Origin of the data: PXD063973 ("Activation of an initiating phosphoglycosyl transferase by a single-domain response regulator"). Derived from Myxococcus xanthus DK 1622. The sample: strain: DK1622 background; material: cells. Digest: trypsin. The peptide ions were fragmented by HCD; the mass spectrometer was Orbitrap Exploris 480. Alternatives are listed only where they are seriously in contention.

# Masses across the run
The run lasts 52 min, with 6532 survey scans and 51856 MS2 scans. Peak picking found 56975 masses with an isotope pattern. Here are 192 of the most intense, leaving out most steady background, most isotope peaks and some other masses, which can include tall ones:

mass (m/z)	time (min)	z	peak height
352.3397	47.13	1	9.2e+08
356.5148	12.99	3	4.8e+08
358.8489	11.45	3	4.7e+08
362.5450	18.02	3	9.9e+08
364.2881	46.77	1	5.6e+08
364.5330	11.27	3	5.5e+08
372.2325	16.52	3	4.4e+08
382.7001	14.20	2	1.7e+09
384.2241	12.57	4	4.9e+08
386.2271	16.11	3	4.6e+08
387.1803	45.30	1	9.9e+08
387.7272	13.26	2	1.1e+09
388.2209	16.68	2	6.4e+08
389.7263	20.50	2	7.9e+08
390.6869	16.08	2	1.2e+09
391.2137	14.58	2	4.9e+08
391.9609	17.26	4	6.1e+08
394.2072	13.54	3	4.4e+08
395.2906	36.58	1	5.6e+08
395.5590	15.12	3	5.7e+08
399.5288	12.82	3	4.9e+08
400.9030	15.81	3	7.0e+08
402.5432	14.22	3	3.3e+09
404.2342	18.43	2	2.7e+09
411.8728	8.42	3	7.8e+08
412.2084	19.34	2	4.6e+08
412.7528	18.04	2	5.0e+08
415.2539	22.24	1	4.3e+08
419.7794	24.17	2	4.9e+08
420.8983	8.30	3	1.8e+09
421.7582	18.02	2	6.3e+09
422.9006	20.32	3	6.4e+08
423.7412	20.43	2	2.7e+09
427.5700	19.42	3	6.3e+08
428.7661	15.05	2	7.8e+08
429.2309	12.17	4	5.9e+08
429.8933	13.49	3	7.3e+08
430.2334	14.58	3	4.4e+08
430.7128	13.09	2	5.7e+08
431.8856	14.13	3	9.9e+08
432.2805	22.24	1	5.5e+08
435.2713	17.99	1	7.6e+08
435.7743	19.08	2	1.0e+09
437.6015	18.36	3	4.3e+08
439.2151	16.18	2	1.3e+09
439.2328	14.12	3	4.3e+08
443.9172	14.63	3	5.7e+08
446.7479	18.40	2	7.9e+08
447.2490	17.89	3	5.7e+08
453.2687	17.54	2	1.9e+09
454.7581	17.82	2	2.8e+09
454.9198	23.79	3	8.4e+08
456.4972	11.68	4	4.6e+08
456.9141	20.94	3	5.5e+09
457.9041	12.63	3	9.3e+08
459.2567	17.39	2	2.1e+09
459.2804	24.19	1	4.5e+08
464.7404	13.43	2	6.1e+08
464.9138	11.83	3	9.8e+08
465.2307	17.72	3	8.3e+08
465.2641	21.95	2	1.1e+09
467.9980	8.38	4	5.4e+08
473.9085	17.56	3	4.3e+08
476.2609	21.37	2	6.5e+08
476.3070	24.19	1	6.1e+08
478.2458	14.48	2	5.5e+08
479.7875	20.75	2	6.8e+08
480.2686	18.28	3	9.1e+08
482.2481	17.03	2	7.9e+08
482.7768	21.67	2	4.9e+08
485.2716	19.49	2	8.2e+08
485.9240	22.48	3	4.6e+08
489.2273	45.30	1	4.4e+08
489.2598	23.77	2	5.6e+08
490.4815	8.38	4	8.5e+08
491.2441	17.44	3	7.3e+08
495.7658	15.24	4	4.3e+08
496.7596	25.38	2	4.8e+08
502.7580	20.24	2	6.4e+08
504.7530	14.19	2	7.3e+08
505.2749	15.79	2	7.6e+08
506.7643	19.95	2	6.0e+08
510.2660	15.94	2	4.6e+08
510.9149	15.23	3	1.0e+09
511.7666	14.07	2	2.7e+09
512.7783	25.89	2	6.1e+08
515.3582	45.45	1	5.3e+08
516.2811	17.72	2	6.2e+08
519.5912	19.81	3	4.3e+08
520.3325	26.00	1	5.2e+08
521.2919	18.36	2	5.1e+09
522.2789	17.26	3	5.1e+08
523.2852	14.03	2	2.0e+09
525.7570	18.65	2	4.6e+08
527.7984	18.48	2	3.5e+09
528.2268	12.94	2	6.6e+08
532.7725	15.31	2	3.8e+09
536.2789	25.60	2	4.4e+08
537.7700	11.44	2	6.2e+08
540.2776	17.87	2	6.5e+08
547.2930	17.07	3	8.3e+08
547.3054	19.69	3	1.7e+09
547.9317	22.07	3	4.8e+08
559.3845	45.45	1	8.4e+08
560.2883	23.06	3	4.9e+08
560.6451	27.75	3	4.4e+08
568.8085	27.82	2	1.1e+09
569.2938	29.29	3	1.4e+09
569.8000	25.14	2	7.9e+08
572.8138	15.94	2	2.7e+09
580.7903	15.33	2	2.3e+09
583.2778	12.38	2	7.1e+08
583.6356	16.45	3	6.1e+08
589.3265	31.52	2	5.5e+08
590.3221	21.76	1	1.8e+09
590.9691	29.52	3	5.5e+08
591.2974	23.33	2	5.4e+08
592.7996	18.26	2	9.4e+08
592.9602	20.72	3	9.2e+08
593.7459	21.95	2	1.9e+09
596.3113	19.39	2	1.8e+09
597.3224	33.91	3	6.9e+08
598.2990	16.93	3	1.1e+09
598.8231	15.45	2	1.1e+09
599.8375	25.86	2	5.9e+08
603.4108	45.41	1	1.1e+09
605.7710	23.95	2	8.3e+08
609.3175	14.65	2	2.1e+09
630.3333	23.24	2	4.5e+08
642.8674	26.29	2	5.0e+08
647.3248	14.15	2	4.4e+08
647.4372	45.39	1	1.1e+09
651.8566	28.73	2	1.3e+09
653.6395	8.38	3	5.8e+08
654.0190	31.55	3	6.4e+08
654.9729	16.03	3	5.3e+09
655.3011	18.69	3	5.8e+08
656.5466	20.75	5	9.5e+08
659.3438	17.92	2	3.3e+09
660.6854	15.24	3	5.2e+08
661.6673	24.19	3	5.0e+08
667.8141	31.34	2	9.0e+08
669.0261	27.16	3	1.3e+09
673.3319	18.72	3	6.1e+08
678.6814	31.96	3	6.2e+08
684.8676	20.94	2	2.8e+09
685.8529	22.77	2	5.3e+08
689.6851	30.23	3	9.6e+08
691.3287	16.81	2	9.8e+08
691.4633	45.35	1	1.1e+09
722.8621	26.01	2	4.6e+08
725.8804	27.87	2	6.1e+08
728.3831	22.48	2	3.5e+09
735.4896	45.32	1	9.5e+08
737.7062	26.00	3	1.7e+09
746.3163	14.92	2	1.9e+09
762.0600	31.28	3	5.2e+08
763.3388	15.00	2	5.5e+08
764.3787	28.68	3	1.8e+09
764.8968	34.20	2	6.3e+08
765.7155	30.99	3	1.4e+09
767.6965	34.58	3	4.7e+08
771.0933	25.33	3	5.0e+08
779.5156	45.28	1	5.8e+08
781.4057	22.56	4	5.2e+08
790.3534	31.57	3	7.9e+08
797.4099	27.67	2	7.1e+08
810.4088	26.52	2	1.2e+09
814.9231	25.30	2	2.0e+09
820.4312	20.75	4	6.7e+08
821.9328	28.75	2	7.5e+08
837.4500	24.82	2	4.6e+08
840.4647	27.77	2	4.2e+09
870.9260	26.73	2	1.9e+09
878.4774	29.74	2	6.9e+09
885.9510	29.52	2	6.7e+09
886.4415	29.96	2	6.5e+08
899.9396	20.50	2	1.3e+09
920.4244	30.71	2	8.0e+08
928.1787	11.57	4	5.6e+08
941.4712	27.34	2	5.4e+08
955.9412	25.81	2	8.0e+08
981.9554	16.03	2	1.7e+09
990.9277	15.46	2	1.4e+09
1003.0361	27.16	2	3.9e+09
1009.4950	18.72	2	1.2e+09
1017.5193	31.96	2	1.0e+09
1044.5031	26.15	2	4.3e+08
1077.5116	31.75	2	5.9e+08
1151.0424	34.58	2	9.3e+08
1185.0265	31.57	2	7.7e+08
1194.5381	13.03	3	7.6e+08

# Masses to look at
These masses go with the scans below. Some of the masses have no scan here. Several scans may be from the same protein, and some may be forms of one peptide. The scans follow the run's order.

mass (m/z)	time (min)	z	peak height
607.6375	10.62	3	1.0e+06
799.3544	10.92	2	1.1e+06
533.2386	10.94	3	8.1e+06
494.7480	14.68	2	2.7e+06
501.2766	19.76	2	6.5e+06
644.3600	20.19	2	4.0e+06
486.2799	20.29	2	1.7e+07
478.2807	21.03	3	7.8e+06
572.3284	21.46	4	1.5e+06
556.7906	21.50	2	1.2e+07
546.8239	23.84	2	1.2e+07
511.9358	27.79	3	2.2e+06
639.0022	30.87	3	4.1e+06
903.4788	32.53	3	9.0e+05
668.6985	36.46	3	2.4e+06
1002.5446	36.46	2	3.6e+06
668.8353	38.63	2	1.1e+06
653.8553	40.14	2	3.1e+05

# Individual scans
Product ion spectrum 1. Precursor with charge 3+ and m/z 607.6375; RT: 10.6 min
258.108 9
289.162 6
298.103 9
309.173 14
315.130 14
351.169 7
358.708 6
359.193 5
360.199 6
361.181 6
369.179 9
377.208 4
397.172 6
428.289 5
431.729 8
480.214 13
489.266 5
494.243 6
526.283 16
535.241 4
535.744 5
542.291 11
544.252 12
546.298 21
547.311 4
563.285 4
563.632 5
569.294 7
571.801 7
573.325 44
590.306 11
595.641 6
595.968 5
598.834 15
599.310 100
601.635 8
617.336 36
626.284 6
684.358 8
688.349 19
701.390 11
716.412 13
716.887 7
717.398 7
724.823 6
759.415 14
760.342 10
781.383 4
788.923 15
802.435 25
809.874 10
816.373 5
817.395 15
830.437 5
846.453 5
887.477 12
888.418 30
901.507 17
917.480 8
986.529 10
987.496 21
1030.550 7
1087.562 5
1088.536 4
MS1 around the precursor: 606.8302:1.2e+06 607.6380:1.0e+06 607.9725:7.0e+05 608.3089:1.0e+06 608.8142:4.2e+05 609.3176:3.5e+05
Peptide matches:
- DEGSGKELSTTVAGKGER (prob. 90%)
Annotation:
m/z 617.336: y6
m/z 546.298: y5
m/z 526.283: y16(3+)
m/z 788.923: y16(2+)
m/z 309.173: y6(2+)
m/z 716.412: y7
m/z 544.252: b11-H2O(2+)
m/z 601.635: prec-H2O(3+)
m/z 716.887: y14(2+)
m/z 569.294: y17(3+)
m/z 361.181: y3
m/z 358.708: y7(2+)
m/z 816.373: b8
Likely also present: QGEVTQPVETK, 2+, precursor 608.31. Ions: b3 315.130, y5 573.325, y7 802.435, y10 1087.562

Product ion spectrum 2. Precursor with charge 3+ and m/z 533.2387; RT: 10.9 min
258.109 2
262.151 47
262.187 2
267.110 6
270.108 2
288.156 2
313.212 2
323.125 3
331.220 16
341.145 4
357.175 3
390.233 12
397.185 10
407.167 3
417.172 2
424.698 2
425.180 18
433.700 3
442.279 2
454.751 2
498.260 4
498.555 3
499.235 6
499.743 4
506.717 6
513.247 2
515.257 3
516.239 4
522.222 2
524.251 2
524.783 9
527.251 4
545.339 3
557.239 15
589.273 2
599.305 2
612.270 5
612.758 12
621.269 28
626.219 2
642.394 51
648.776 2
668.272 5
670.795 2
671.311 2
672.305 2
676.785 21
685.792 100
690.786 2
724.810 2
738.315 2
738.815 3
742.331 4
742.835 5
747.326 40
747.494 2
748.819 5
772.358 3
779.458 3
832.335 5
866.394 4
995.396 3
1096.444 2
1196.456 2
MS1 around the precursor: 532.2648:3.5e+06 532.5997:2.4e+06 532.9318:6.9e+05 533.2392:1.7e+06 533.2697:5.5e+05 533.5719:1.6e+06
Peptide matches:
- NIEQTYC[Carbamidomethyl]ENDRR (prob. 99%)
Annotation:
m/z 685.792: y10(2+)
m/z 621.269: y9(2+)
m/z 676.785: y10-H2O(2+)
m/z 425.180: y6(2+)
m/z 331.220: y2
m/z 557.239: y8(2+)
m/z 612.758: y9-NH3(2+)
m/z 506.717: y7(2+)
m/z 832.335: y6-NH3
m/z 612.270: y9-H2O(2+)
m/z 742.835: y11(2+) M+1
m/z 742.331: y11(2+)
m/z 357.175: b3
m/z 995.396: y7-NH3
m/z 258.109: internal EQ
m/z 522.222: internal EQTY
m/z 1096.444: y8-NH3
m/z 672.305: y5-NH3

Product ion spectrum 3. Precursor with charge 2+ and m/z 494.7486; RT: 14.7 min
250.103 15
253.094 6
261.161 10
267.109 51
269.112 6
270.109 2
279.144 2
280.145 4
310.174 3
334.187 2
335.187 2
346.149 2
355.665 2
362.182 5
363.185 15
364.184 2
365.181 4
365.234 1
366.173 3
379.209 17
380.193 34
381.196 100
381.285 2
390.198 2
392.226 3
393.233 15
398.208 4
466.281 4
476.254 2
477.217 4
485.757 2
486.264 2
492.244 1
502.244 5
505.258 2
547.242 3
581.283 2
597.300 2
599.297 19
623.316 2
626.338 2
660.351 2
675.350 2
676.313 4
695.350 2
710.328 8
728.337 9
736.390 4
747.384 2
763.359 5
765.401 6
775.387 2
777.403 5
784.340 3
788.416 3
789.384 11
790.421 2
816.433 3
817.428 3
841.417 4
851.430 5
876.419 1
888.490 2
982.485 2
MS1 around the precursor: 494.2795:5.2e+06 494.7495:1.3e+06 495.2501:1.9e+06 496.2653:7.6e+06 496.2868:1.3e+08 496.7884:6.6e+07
Peptide matches: none found

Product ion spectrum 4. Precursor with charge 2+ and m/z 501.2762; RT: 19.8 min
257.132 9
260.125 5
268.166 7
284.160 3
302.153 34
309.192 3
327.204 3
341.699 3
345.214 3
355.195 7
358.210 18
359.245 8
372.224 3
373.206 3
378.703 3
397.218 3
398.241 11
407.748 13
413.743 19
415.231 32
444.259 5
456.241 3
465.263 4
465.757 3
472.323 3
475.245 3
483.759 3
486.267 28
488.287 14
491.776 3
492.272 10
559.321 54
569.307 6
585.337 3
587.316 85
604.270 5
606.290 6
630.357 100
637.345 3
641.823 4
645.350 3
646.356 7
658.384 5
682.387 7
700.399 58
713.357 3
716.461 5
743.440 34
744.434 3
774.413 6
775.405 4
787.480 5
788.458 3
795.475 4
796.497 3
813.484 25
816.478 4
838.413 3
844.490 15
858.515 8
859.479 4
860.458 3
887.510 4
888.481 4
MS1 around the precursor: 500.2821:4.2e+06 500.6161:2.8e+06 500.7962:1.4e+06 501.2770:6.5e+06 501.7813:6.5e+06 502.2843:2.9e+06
Peptide matches:
- GMLLTAGPGGK (prob. 99%)
Annotation:
m/z 700.399: y8
m/z 302.153: b3
m/z 486.267: y6
m/z 813.484: y9
m/z 358.210: y4
m/z 398.241: y9-H2O(2+)
m/z 492.272: prec-H2O(2+)
m/z 682.387: y8-H2O
m/z 569.307: b6-H2O
m/z 795.475: y9-H2O
m/z 341.699: y8-H2O(2+)

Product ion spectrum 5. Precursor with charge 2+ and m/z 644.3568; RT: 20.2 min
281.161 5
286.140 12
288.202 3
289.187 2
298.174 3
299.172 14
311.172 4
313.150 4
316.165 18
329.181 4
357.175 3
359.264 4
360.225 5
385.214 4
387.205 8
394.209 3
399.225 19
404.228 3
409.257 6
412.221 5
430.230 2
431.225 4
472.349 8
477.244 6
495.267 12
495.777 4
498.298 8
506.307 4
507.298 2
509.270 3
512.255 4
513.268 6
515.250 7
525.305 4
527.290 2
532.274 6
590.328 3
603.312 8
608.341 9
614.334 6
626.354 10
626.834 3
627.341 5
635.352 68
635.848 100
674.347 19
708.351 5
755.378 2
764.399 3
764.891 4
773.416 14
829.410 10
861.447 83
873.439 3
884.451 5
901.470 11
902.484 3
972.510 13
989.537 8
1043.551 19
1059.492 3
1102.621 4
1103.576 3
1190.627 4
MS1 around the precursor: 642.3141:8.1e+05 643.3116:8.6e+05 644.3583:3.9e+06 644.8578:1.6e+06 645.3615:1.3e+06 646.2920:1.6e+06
Peptide matches:
- QGLKPEEFIAR (prob. 99%)
Annotation:
m/z 635.848: prec-NH3(2+)
m/z 861.447: y7
m/z 635.352: y5
m/z 299.172: b3
m/z 972.510: y8-NH3
m/z 495.267: y8(2+)
m/z 989.537: y8
m/z 409.257: b4-H2O
m/z 513.268: b9-NH3(2+)
m/z 281.161: b3-H2O
m/z 506.307: y4
m/z 431.225: y7(2+)
m/z 1102.621: y9
m/z 764.399: y6
m/z 507.298: b5-NH3

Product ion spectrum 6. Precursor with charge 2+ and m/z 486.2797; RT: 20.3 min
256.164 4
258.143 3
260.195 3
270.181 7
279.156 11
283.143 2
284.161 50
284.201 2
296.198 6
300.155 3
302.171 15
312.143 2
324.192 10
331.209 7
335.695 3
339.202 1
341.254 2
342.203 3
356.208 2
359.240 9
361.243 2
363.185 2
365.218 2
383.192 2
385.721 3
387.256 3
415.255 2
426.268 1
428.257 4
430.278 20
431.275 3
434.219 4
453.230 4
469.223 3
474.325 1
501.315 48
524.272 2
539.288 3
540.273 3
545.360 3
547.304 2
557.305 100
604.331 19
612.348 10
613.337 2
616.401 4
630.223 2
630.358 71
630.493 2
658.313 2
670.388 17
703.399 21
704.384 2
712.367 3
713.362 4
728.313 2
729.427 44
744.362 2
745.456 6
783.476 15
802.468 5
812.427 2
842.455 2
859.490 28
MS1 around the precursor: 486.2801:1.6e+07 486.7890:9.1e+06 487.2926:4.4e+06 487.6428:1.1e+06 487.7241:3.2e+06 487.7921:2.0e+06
Peptide matches:
- ELVEAALAR (prob. 99%)
Annotation:
m/z 630.358: y6
m/z 501.315: y5
m/z 729.427: y7
m/z 430.278: y4
m/z 324.192: b3-H2O
m/z 612.348: y6-H2O
m/z 359.240: y3
m/z 453.230: b4-H2O
m/z 256.164: internal AAL
m/z 342.203: b3
m/z 300.155: internal VEA
m/z 613.337: y6-NH3
m/z 524.272: b5-H2O
m/z 356.208: y7-H2O(2+)
m/z 365.218: y7(2+)
Likely also present: IGVVGLASEK, 2+, precursor 486.79. Ions: b3 270.181, y6 604.331, y7 703.399, y8 802.468, y9 859.490

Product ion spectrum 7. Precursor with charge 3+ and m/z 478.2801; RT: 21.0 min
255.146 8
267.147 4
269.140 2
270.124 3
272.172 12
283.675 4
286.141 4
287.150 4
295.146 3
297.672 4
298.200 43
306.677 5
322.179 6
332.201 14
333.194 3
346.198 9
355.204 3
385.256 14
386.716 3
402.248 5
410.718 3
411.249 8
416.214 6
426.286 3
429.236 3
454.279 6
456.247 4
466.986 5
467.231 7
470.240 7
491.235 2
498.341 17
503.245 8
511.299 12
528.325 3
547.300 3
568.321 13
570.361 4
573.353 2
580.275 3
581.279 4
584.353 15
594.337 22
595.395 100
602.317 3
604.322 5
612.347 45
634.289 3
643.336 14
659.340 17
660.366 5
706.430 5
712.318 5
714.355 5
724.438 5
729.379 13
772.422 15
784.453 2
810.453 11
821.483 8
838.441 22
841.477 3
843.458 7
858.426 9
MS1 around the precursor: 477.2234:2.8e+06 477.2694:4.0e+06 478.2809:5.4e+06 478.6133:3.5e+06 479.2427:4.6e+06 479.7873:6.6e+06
Peptide matches:
- SRPIGTPEPLLPR (prob. 99%)
Annotation:
m/z 595.395: y5
m/z 612.347: b6
m/z 298.200: y5(2+)
m/z 594.337: b6-H2O
m/z 838.441: b8
m/z 498.341: y4
m/z 584.353: a6
m/z 385.256: y3
m/z 272.172: y2
m/z 511.299: b5
m/z 810.453: a8
m/z 346.198: b7-H2O(2+)
m/z 255.146: y2-NH3
m/z 821.483: y7
m/z 411.249: y7(2+)
m/z 454.279: b4
m/z 724.438: y6
m/z 706.430: y6-H2O
m/z 306.677: b6(2+)
m/z 297.672: b6-H2O(2+)
m/z 410.718: b8-H2O(2+)
m/z 355.204: b7(2+)
m/z 426.286: a4
Likely also present: LGDVPGVGIK, 2+, precursor 477.78. Ions: b3 286.141, y6 570.361, y8 784.453, y9 841.477

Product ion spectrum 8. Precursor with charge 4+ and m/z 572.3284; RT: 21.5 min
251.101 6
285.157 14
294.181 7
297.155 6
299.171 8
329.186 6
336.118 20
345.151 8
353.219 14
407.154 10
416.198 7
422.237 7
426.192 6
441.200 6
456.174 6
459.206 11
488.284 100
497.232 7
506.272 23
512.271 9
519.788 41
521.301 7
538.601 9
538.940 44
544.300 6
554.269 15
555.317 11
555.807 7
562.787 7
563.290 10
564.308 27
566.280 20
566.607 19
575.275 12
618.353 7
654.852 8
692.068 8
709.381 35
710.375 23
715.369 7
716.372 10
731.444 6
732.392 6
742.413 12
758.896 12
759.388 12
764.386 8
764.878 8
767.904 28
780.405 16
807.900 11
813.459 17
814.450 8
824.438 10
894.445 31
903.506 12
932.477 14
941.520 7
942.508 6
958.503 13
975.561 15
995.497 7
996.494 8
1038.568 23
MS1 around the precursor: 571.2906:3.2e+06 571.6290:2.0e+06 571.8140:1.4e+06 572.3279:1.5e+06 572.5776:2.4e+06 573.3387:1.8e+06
Peptide matches:
- VNAIIKLPEGAAAPQAAEARPAK (prob. 90%)
Annotation:
m/z 519.788: y10(2+)
m/z 767.904: y16(2+)
m/z 1038.568: y10
m/z 710.375: y15-H2O(2+)
m/z 813.459: y8
m/z 285.157: b3
m/z 758.896: y16-H2O(2+)
m/z 742.413: y7
m/z 759.388: y16-NH3(2+)
m/z 555.317: y11(2+)
m/z 824.438: y17(2+)
m/z 512.271: y16(3+)
m/z 654.852: y14(2+)
m/z 299.171: internal NAI
m/z 941.520: y9
m/z 497.232: internal PQAAE
m/z 297.155: internal APQ

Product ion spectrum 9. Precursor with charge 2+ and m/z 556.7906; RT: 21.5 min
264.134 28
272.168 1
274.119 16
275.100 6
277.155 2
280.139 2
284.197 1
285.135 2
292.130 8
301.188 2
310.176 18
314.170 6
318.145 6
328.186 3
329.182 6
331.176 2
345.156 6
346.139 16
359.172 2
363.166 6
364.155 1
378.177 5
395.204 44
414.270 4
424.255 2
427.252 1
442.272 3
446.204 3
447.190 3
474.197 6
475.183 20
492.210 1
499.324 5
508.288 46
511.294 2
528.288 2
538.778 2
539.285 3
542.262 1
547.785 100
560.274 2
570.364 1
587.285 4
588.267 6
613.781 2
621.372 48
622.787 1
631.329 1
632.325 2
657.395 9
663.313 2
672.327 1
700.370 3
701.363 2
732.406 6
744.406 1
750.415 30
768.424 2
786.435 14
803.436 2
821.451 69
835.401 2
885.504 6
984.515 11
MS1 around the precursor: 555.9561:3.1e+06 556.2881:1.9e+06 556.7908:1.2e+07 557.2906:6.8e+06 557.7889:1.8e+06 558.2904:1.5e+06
Peptide matches:
- QYAELIYGR (prob. 99%)
Annotation:
m/z 547.785: prec-H2O(2+)
m/z 821.451: y7
m/z 621.372: y5
m/z 508.288: y4
m/z 395.204: y3
m/z 750.415: y6
m/z 264.134: a2
m/z 475.183: b4-NH3
m/z 346.139: b3-NH3
m/z 274.119: b2-H2O
m/z 984.515: y8
m/z 292.130: b2
m/z 474.197: b4-H2O
m/z 732.406: y6-H2O
m/z 345.156: b3-H2O
m/z 275.100: b2-NH3
m/z 314.170: internal AEL
m/z 588.267: b5-NH3
m/z 363.166: b3
m/z 378.177: y3-NH3
m/z 587.285: b5-H2O
m/z 700.370: b6-H2O
m/z 803.436: y7-H2O
m/z 277.155: internal IY
m/z 427.252: internal AELI
m/z 492.210: b4

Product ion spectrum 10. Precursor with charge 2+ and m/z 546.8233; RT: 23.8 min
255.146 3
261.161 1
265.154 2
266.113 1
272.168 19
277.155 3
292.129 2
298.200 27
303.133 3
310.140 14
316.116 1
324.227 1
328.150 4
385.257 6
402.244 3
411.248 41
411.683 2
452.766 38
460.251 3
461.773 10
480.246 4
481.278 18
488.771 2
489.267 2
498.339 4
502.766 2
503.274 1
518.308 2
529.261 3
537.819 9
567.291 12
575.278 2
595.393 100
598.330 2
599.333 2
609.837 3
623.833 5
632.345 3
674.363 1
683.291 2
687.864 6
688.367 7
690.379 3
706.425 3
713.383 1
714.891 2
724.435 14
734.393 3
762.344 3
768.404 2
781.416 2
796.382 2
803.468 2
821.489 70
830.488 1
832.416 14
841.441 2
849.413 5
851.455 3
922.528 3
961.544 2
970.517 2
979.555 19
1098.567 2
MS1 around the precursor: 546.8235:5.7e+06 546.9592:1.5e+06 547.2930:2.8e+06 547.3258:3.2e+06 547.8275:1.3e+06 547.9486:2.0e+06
Against scan 7, the neutral mass is about 340.19 Da lighter. The peaks in common include scan 7's y2, y3, y4, y5, y5(2+), y6 and y7(2+).
Peptide matches:
- IGTPEPLLPR (prob. 99%)
Annotation:
m/z 595.393: y5
m/z 821.489: b8
m/z 411.248: y7(2+)
m/z 452.766: y8-H2O(2+)
m/z 298.200: y5(2+)
m/z 979.555: y9
m/z 272.168: y2
m/z 481.278: y9-H2O(2+)
m/z 724.435: y6
m/z 310.140: internal TPE-H2O
m/z 461.773: y8(2+)
m/z 537.819: prec-H2O(2+)
m/z 385.257: y3
m/z 498.339: y4
m/z 480.246: b5-H2O
m/z 328.150: internal TPE
m/z 255.146: y2-NH3
m/z 706.425: y6-H2O
m/z 922.528: y8
m/z 402.244: y7-H2O(2+)
m/z 690.379: b7-H2O
m/z 961.544: y9-H2O
m/z 803.468: b8-H2O
m/z 324.227: internal PLL

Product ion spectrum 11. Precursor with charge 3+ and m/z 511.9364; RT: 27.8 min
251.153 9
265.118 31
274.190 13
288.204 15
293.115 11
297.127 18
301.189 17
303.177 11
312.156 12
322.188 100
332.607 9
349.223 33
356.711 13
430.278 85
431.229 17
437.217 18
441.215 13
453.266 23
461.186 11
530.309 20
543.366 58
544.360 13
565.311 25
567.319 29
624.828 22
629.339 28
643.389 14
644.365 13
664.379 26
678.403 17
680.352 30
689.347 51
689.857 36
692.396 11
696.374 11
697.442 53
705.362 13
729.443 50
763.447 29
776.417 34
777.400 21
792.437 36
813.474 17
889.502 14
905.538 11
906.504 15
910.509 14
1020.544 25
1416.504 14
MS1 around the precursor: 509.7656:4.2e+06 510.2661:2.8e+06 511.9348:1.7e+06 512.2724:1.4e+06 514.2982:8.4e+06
Peptide matches:
- GVEDLDLNLKDFR (prob. 99%)
Annotation:
m/z 322.188: y2
m/z 689.347: y11(2+)
m/z 792.437: y6
m/z 680.352: b12(2+)
m/z 567.319: y9(2+)
m/z 1020.544: y8
m/z 565.311: y4
m/z 453.266: y7(2+)
m/z 624.828: y10(2+)
m/z 437.217: y3
m/z 678.403: y5
m/z 905.538: y7

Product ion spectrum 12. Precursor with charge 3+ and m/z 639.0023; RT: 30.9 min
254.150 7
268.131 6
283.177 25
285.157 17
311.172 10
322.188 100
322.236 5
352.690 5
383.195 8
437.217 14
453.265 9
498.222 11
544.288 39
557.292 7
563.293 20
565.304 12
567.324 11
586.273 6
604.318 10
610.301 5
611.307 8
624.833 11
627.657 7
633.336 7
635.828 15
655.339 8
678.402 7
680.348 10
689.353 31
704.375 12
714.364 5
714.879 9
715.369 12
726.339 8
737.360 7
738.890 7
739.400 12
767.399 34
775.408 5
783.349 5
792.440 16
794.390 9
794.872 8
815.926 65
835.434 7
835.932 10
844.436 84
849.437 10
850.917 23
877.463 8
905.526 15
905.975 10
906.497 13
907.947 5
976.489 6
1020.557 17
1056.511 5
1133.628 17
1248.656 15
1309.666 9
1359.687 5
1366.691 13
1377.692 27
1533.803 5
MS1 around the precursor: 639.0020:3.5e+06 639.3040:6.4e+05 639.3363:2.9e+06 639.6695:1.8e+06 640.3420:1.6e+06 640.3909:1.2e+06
Against scan 11, this peptide measures about 381.20 Da heavier. Shared peaks include scan 11's y5, y6, y7, y7(2+), y8, y9(2+), y10(2+) and y11(2+).
Peptide matches:
- NLGPGVEDLDLNLKDFR (prob. 99%)
Annotation:
m/z 322.188: y2
m/z 844.436: y15(2+)
m/z 815.926: y14(2+)
m/z 544.288: y14(3+)
m/z 767.399: y13(2+)
m/z 689.353: y11(2+)
m/z 1377.692: y11
m/z 563.293: y15(3+)
m/z 1133.628: y9
m/z 285.157: b3
m/z 1020.557: y8
m/z 792.440: y6
m/z 905.526: y7
m/z 1248.656: y10
m/z 437.217: y3
m/z 565.304: y4
m/z 567.324: y9(2+)
m/z 624.833: y10(2+)
m/z 498.222: internal PGVED
m/z 835.932: y15-NH3(2+)
m/z 680.348: y11-H2O(2+)
m/z 311.172: internal GPGV
m/z 453.265: y7(2+)
m/z 611.307: internal PGVEDL
m/z 383.195: internal PGVE
m/z 633.336: prec-NH3(3+)
m/z 678.402: y5
m/z 835.434: y15-H2O(2+)
m/z 738.890: y12(2+)
m/z 254.150: internal PGV
m/z 268.131: b3-NH3
m/z 1359.687: y11-H2O
m/z 775.408: y6-NH3
m/z 1533.803: y13

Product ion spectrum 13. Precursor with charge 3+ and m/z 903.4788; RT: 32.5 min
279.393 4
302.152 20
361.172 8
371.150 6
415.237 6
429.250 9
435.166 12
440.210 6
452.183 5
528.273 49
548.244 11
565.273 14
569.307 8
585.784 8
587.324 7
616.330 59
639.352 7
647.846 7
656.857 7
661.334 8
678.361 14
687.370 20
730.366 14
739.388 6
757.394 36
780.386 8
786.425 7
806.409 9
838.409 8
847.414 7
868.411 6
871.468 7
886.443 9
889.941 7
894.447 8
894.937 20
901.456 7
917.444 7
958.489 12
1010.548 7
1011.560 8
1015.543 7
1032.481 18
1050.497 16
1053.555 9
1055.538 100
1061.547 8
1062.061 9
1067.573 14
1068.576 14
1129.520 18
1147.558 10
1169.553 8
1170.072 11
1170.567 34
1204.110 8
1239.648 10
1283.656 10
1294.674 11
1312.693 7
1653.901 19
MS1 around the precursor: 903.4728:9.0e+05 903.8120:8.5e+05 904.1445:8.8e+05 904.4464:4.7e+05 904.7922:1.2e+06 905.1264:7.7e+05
Peptide matches:
- GMLLTAGPGGKELSLLDPGDVAPGSEVK (prob. 90%)
Annotation:
m/z 1055.538: y11
m/z 616.330: y6
m/z 528.273: y11(2+)
m/z 1170.567: y12
m/z 302.152: b3
m/z 687.370: y7
m/z 1653.901: b17
m/z 958.489: y10
m/z 1294.674: b14-H2O
m/z 1283.656: y13
m/z 1061.547: y22(2+)
m/z 569.307: b6-H2O
m/z 585.784: y12(2+)
m/z 901.456: y9
m/z 647.846: b14-H2O(2+)
m/z 1312.693: b14
m/z 587.324: b6
m/z 786.425: y8
m/z 656.857: b14(2+)
m/z 415.237: b4

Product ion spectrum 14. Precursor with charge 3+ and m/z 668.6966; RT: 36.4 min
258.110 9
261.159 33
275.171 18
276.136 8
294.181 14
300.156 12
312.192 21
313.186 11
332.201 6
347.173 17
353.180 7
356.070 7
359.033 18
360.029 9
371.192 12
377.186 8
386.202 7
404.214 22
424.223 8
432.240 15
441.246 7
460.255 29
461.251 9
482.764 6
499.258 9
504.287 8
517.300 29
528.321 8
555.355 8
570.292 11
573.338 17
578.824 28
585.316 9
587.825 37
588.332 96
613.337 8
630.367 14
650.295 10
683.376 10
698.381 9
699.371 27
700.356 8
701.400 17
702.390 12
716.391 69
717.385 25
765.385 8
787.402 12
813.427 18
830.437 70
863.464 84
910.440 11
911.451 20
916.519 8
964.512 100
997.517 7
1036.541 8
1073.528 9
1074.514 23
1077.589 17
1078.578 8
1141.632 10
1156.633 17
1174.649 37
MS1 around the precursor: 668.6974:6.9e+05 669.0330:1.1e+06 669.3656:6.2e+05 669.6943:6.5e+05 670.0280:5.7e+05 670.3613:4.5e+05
Peptide matches:
- LFAQLGAEPLTFQALEGAK (prob. 99%)
Annotation:
m/z 964.512: y9
m/z 588.332: y6
m/z 863.464: y8
m/z 830.437: b8
m/z 716.391: y7
m/z 587.825: y11(2+)
m/z 1174.649: y11
m/z 261.159: b2
m/z 517.300: y5
m/z 460.255: b4
m/z 578.824: y11-H2O(2+)
m/z 699.371: y7-NH3
m/z 404.214: y4
m/z 312.192: internal PLT
m/z 275.171: y3
m/z 813.427: b8-NH3
m/z 347.173: internal FAQ
m/z 701.400: b7
m/z 1156.633: y11-H2O
m/z 1077.589: y10
m/z 573.338: b5
m/z 432.240: y8(2+)
m/z 630.367: b6
m/z 294.181: internal PLT-H2O
m/z 371.192: internal LGAE
m/z 300.156: internal LEG
m/z 313.186: internal AQL
m/z 1141.632: b11
m/z 683.376: b7-H2O
m/z 258.110: internal GAE
m/z 698.381: y7-H2O
m/z 276.136: internal FQ
m/z 613.337: b6-NH3
m/z 377.186: internal TFQ
m/z 386.202: y4-H2O
m/z 332.201: b3
m/z 482.764: y9(2+)

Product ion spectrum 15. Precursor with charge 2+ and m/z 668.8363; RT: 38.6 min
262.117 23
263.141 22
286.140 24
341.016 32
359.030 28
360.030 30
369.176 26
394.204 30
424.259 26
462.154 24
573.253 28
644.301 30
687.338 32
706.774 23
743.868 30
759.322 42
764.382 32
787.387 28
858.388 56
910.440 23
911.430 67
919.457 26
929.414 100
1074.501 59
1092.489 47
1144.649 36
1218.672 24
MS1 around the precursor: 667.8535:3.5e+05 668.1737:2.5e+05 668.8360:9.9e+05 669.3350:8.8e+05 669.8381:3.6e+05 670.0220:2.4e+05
Peptide matches:
- ADLSDAADVAYLL (prob. 99%)
Annotation:
m/z 929.414: b10
m/z 858.388: b9
m/z 1092.489: b11
m/z 759.322: b8
m/z 644.301: b7
m/z 573.253: b6
m/z 369.176: b4-H2O
m/z 286.140: internal ADV

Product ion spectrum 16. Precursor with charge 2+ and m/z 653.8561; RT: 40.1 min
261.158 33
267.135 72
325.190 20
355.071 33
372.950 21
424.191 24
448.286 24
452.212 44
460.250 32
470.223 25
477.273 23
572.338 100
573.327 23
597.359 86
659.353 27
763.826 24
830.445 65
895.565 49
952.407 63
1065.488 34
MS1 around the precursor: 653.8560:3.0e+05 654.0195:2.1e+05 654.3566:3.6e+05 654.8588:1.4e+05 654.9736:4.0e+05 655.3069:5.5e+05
Relative to scan 14, the neutral mass is about 697.37 Da lighter. The peaks in common include scan 14's b2, b4 and b8. Moved by the same mass: that scan's y9 to 267.135 (y2 here), y11 to 477.273 (y4 here).
Peptide matches:
- LFAQLGAEPLTF (prob. 85%)
Annotation:
m/z 267.135: y2
m/z 830.445: b8
m/z 261.158: b2
m/z 460.250: b4
m/z 659.353: y6-H2O
m/z 477.273: y4

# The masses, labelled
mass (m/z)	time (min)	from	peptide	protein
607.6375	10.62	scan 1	DEGSGKELSTTVAGKGER	Lipoprotein (Q1CXU8)
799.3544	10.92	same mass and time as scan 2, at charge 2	NIEQTYC[Carbamidomethyl]ENDRR	metG
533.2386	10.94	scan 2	NIEQTYC[Carbamidomethyl]ENDRR	metG
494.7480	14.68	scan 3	unlabelled	-
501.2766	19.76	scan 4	GMLLTAGPGGK	metG
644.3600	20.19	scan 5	QGLKPEEFIAR	metG
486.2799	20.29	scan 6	ELVEAALAR	metG
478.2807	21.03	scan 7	SRPIGTPEPLLPR	metG
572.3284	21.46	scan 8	VNAIIKLPEGAAAPQAAEARPAK	metG
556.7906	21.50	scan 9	QYAELIYGR	metG
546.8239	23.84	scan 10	IGTPEPLLPR	metG
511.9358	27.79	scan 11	GVEDLDLNLKDFR	metG
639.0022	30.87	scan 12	NLGPGVEDLDLNLKDFR	metG
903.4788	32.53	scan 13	GMLLTAGPGGKELSLLDPGDVAPGSEVK	metG
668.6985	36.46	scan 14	LFAQLGAEPLTFQALEGAK	metG
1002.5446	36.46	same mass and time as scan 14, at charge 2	LFAQLGAEPLTFQALEGAK	metG
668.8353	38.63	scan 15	ADLSDAADVAYLL	metG
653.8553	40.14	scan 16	LFAQLGAEPLTF	metG

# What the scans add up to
- Scans 2, 4, 5, 6, 7, 8, 9, 10, 11, 12, 13, 14, 15 and 16: 14 peptides of Methionine--tRNA ligase (metG, Q1D8K2). These scans cover residues 63-73, 102-110, 121-132, 361-377, 418-426, 475-487, 502-520, 527-539, 545-567 and 676-703 of its 703 residues.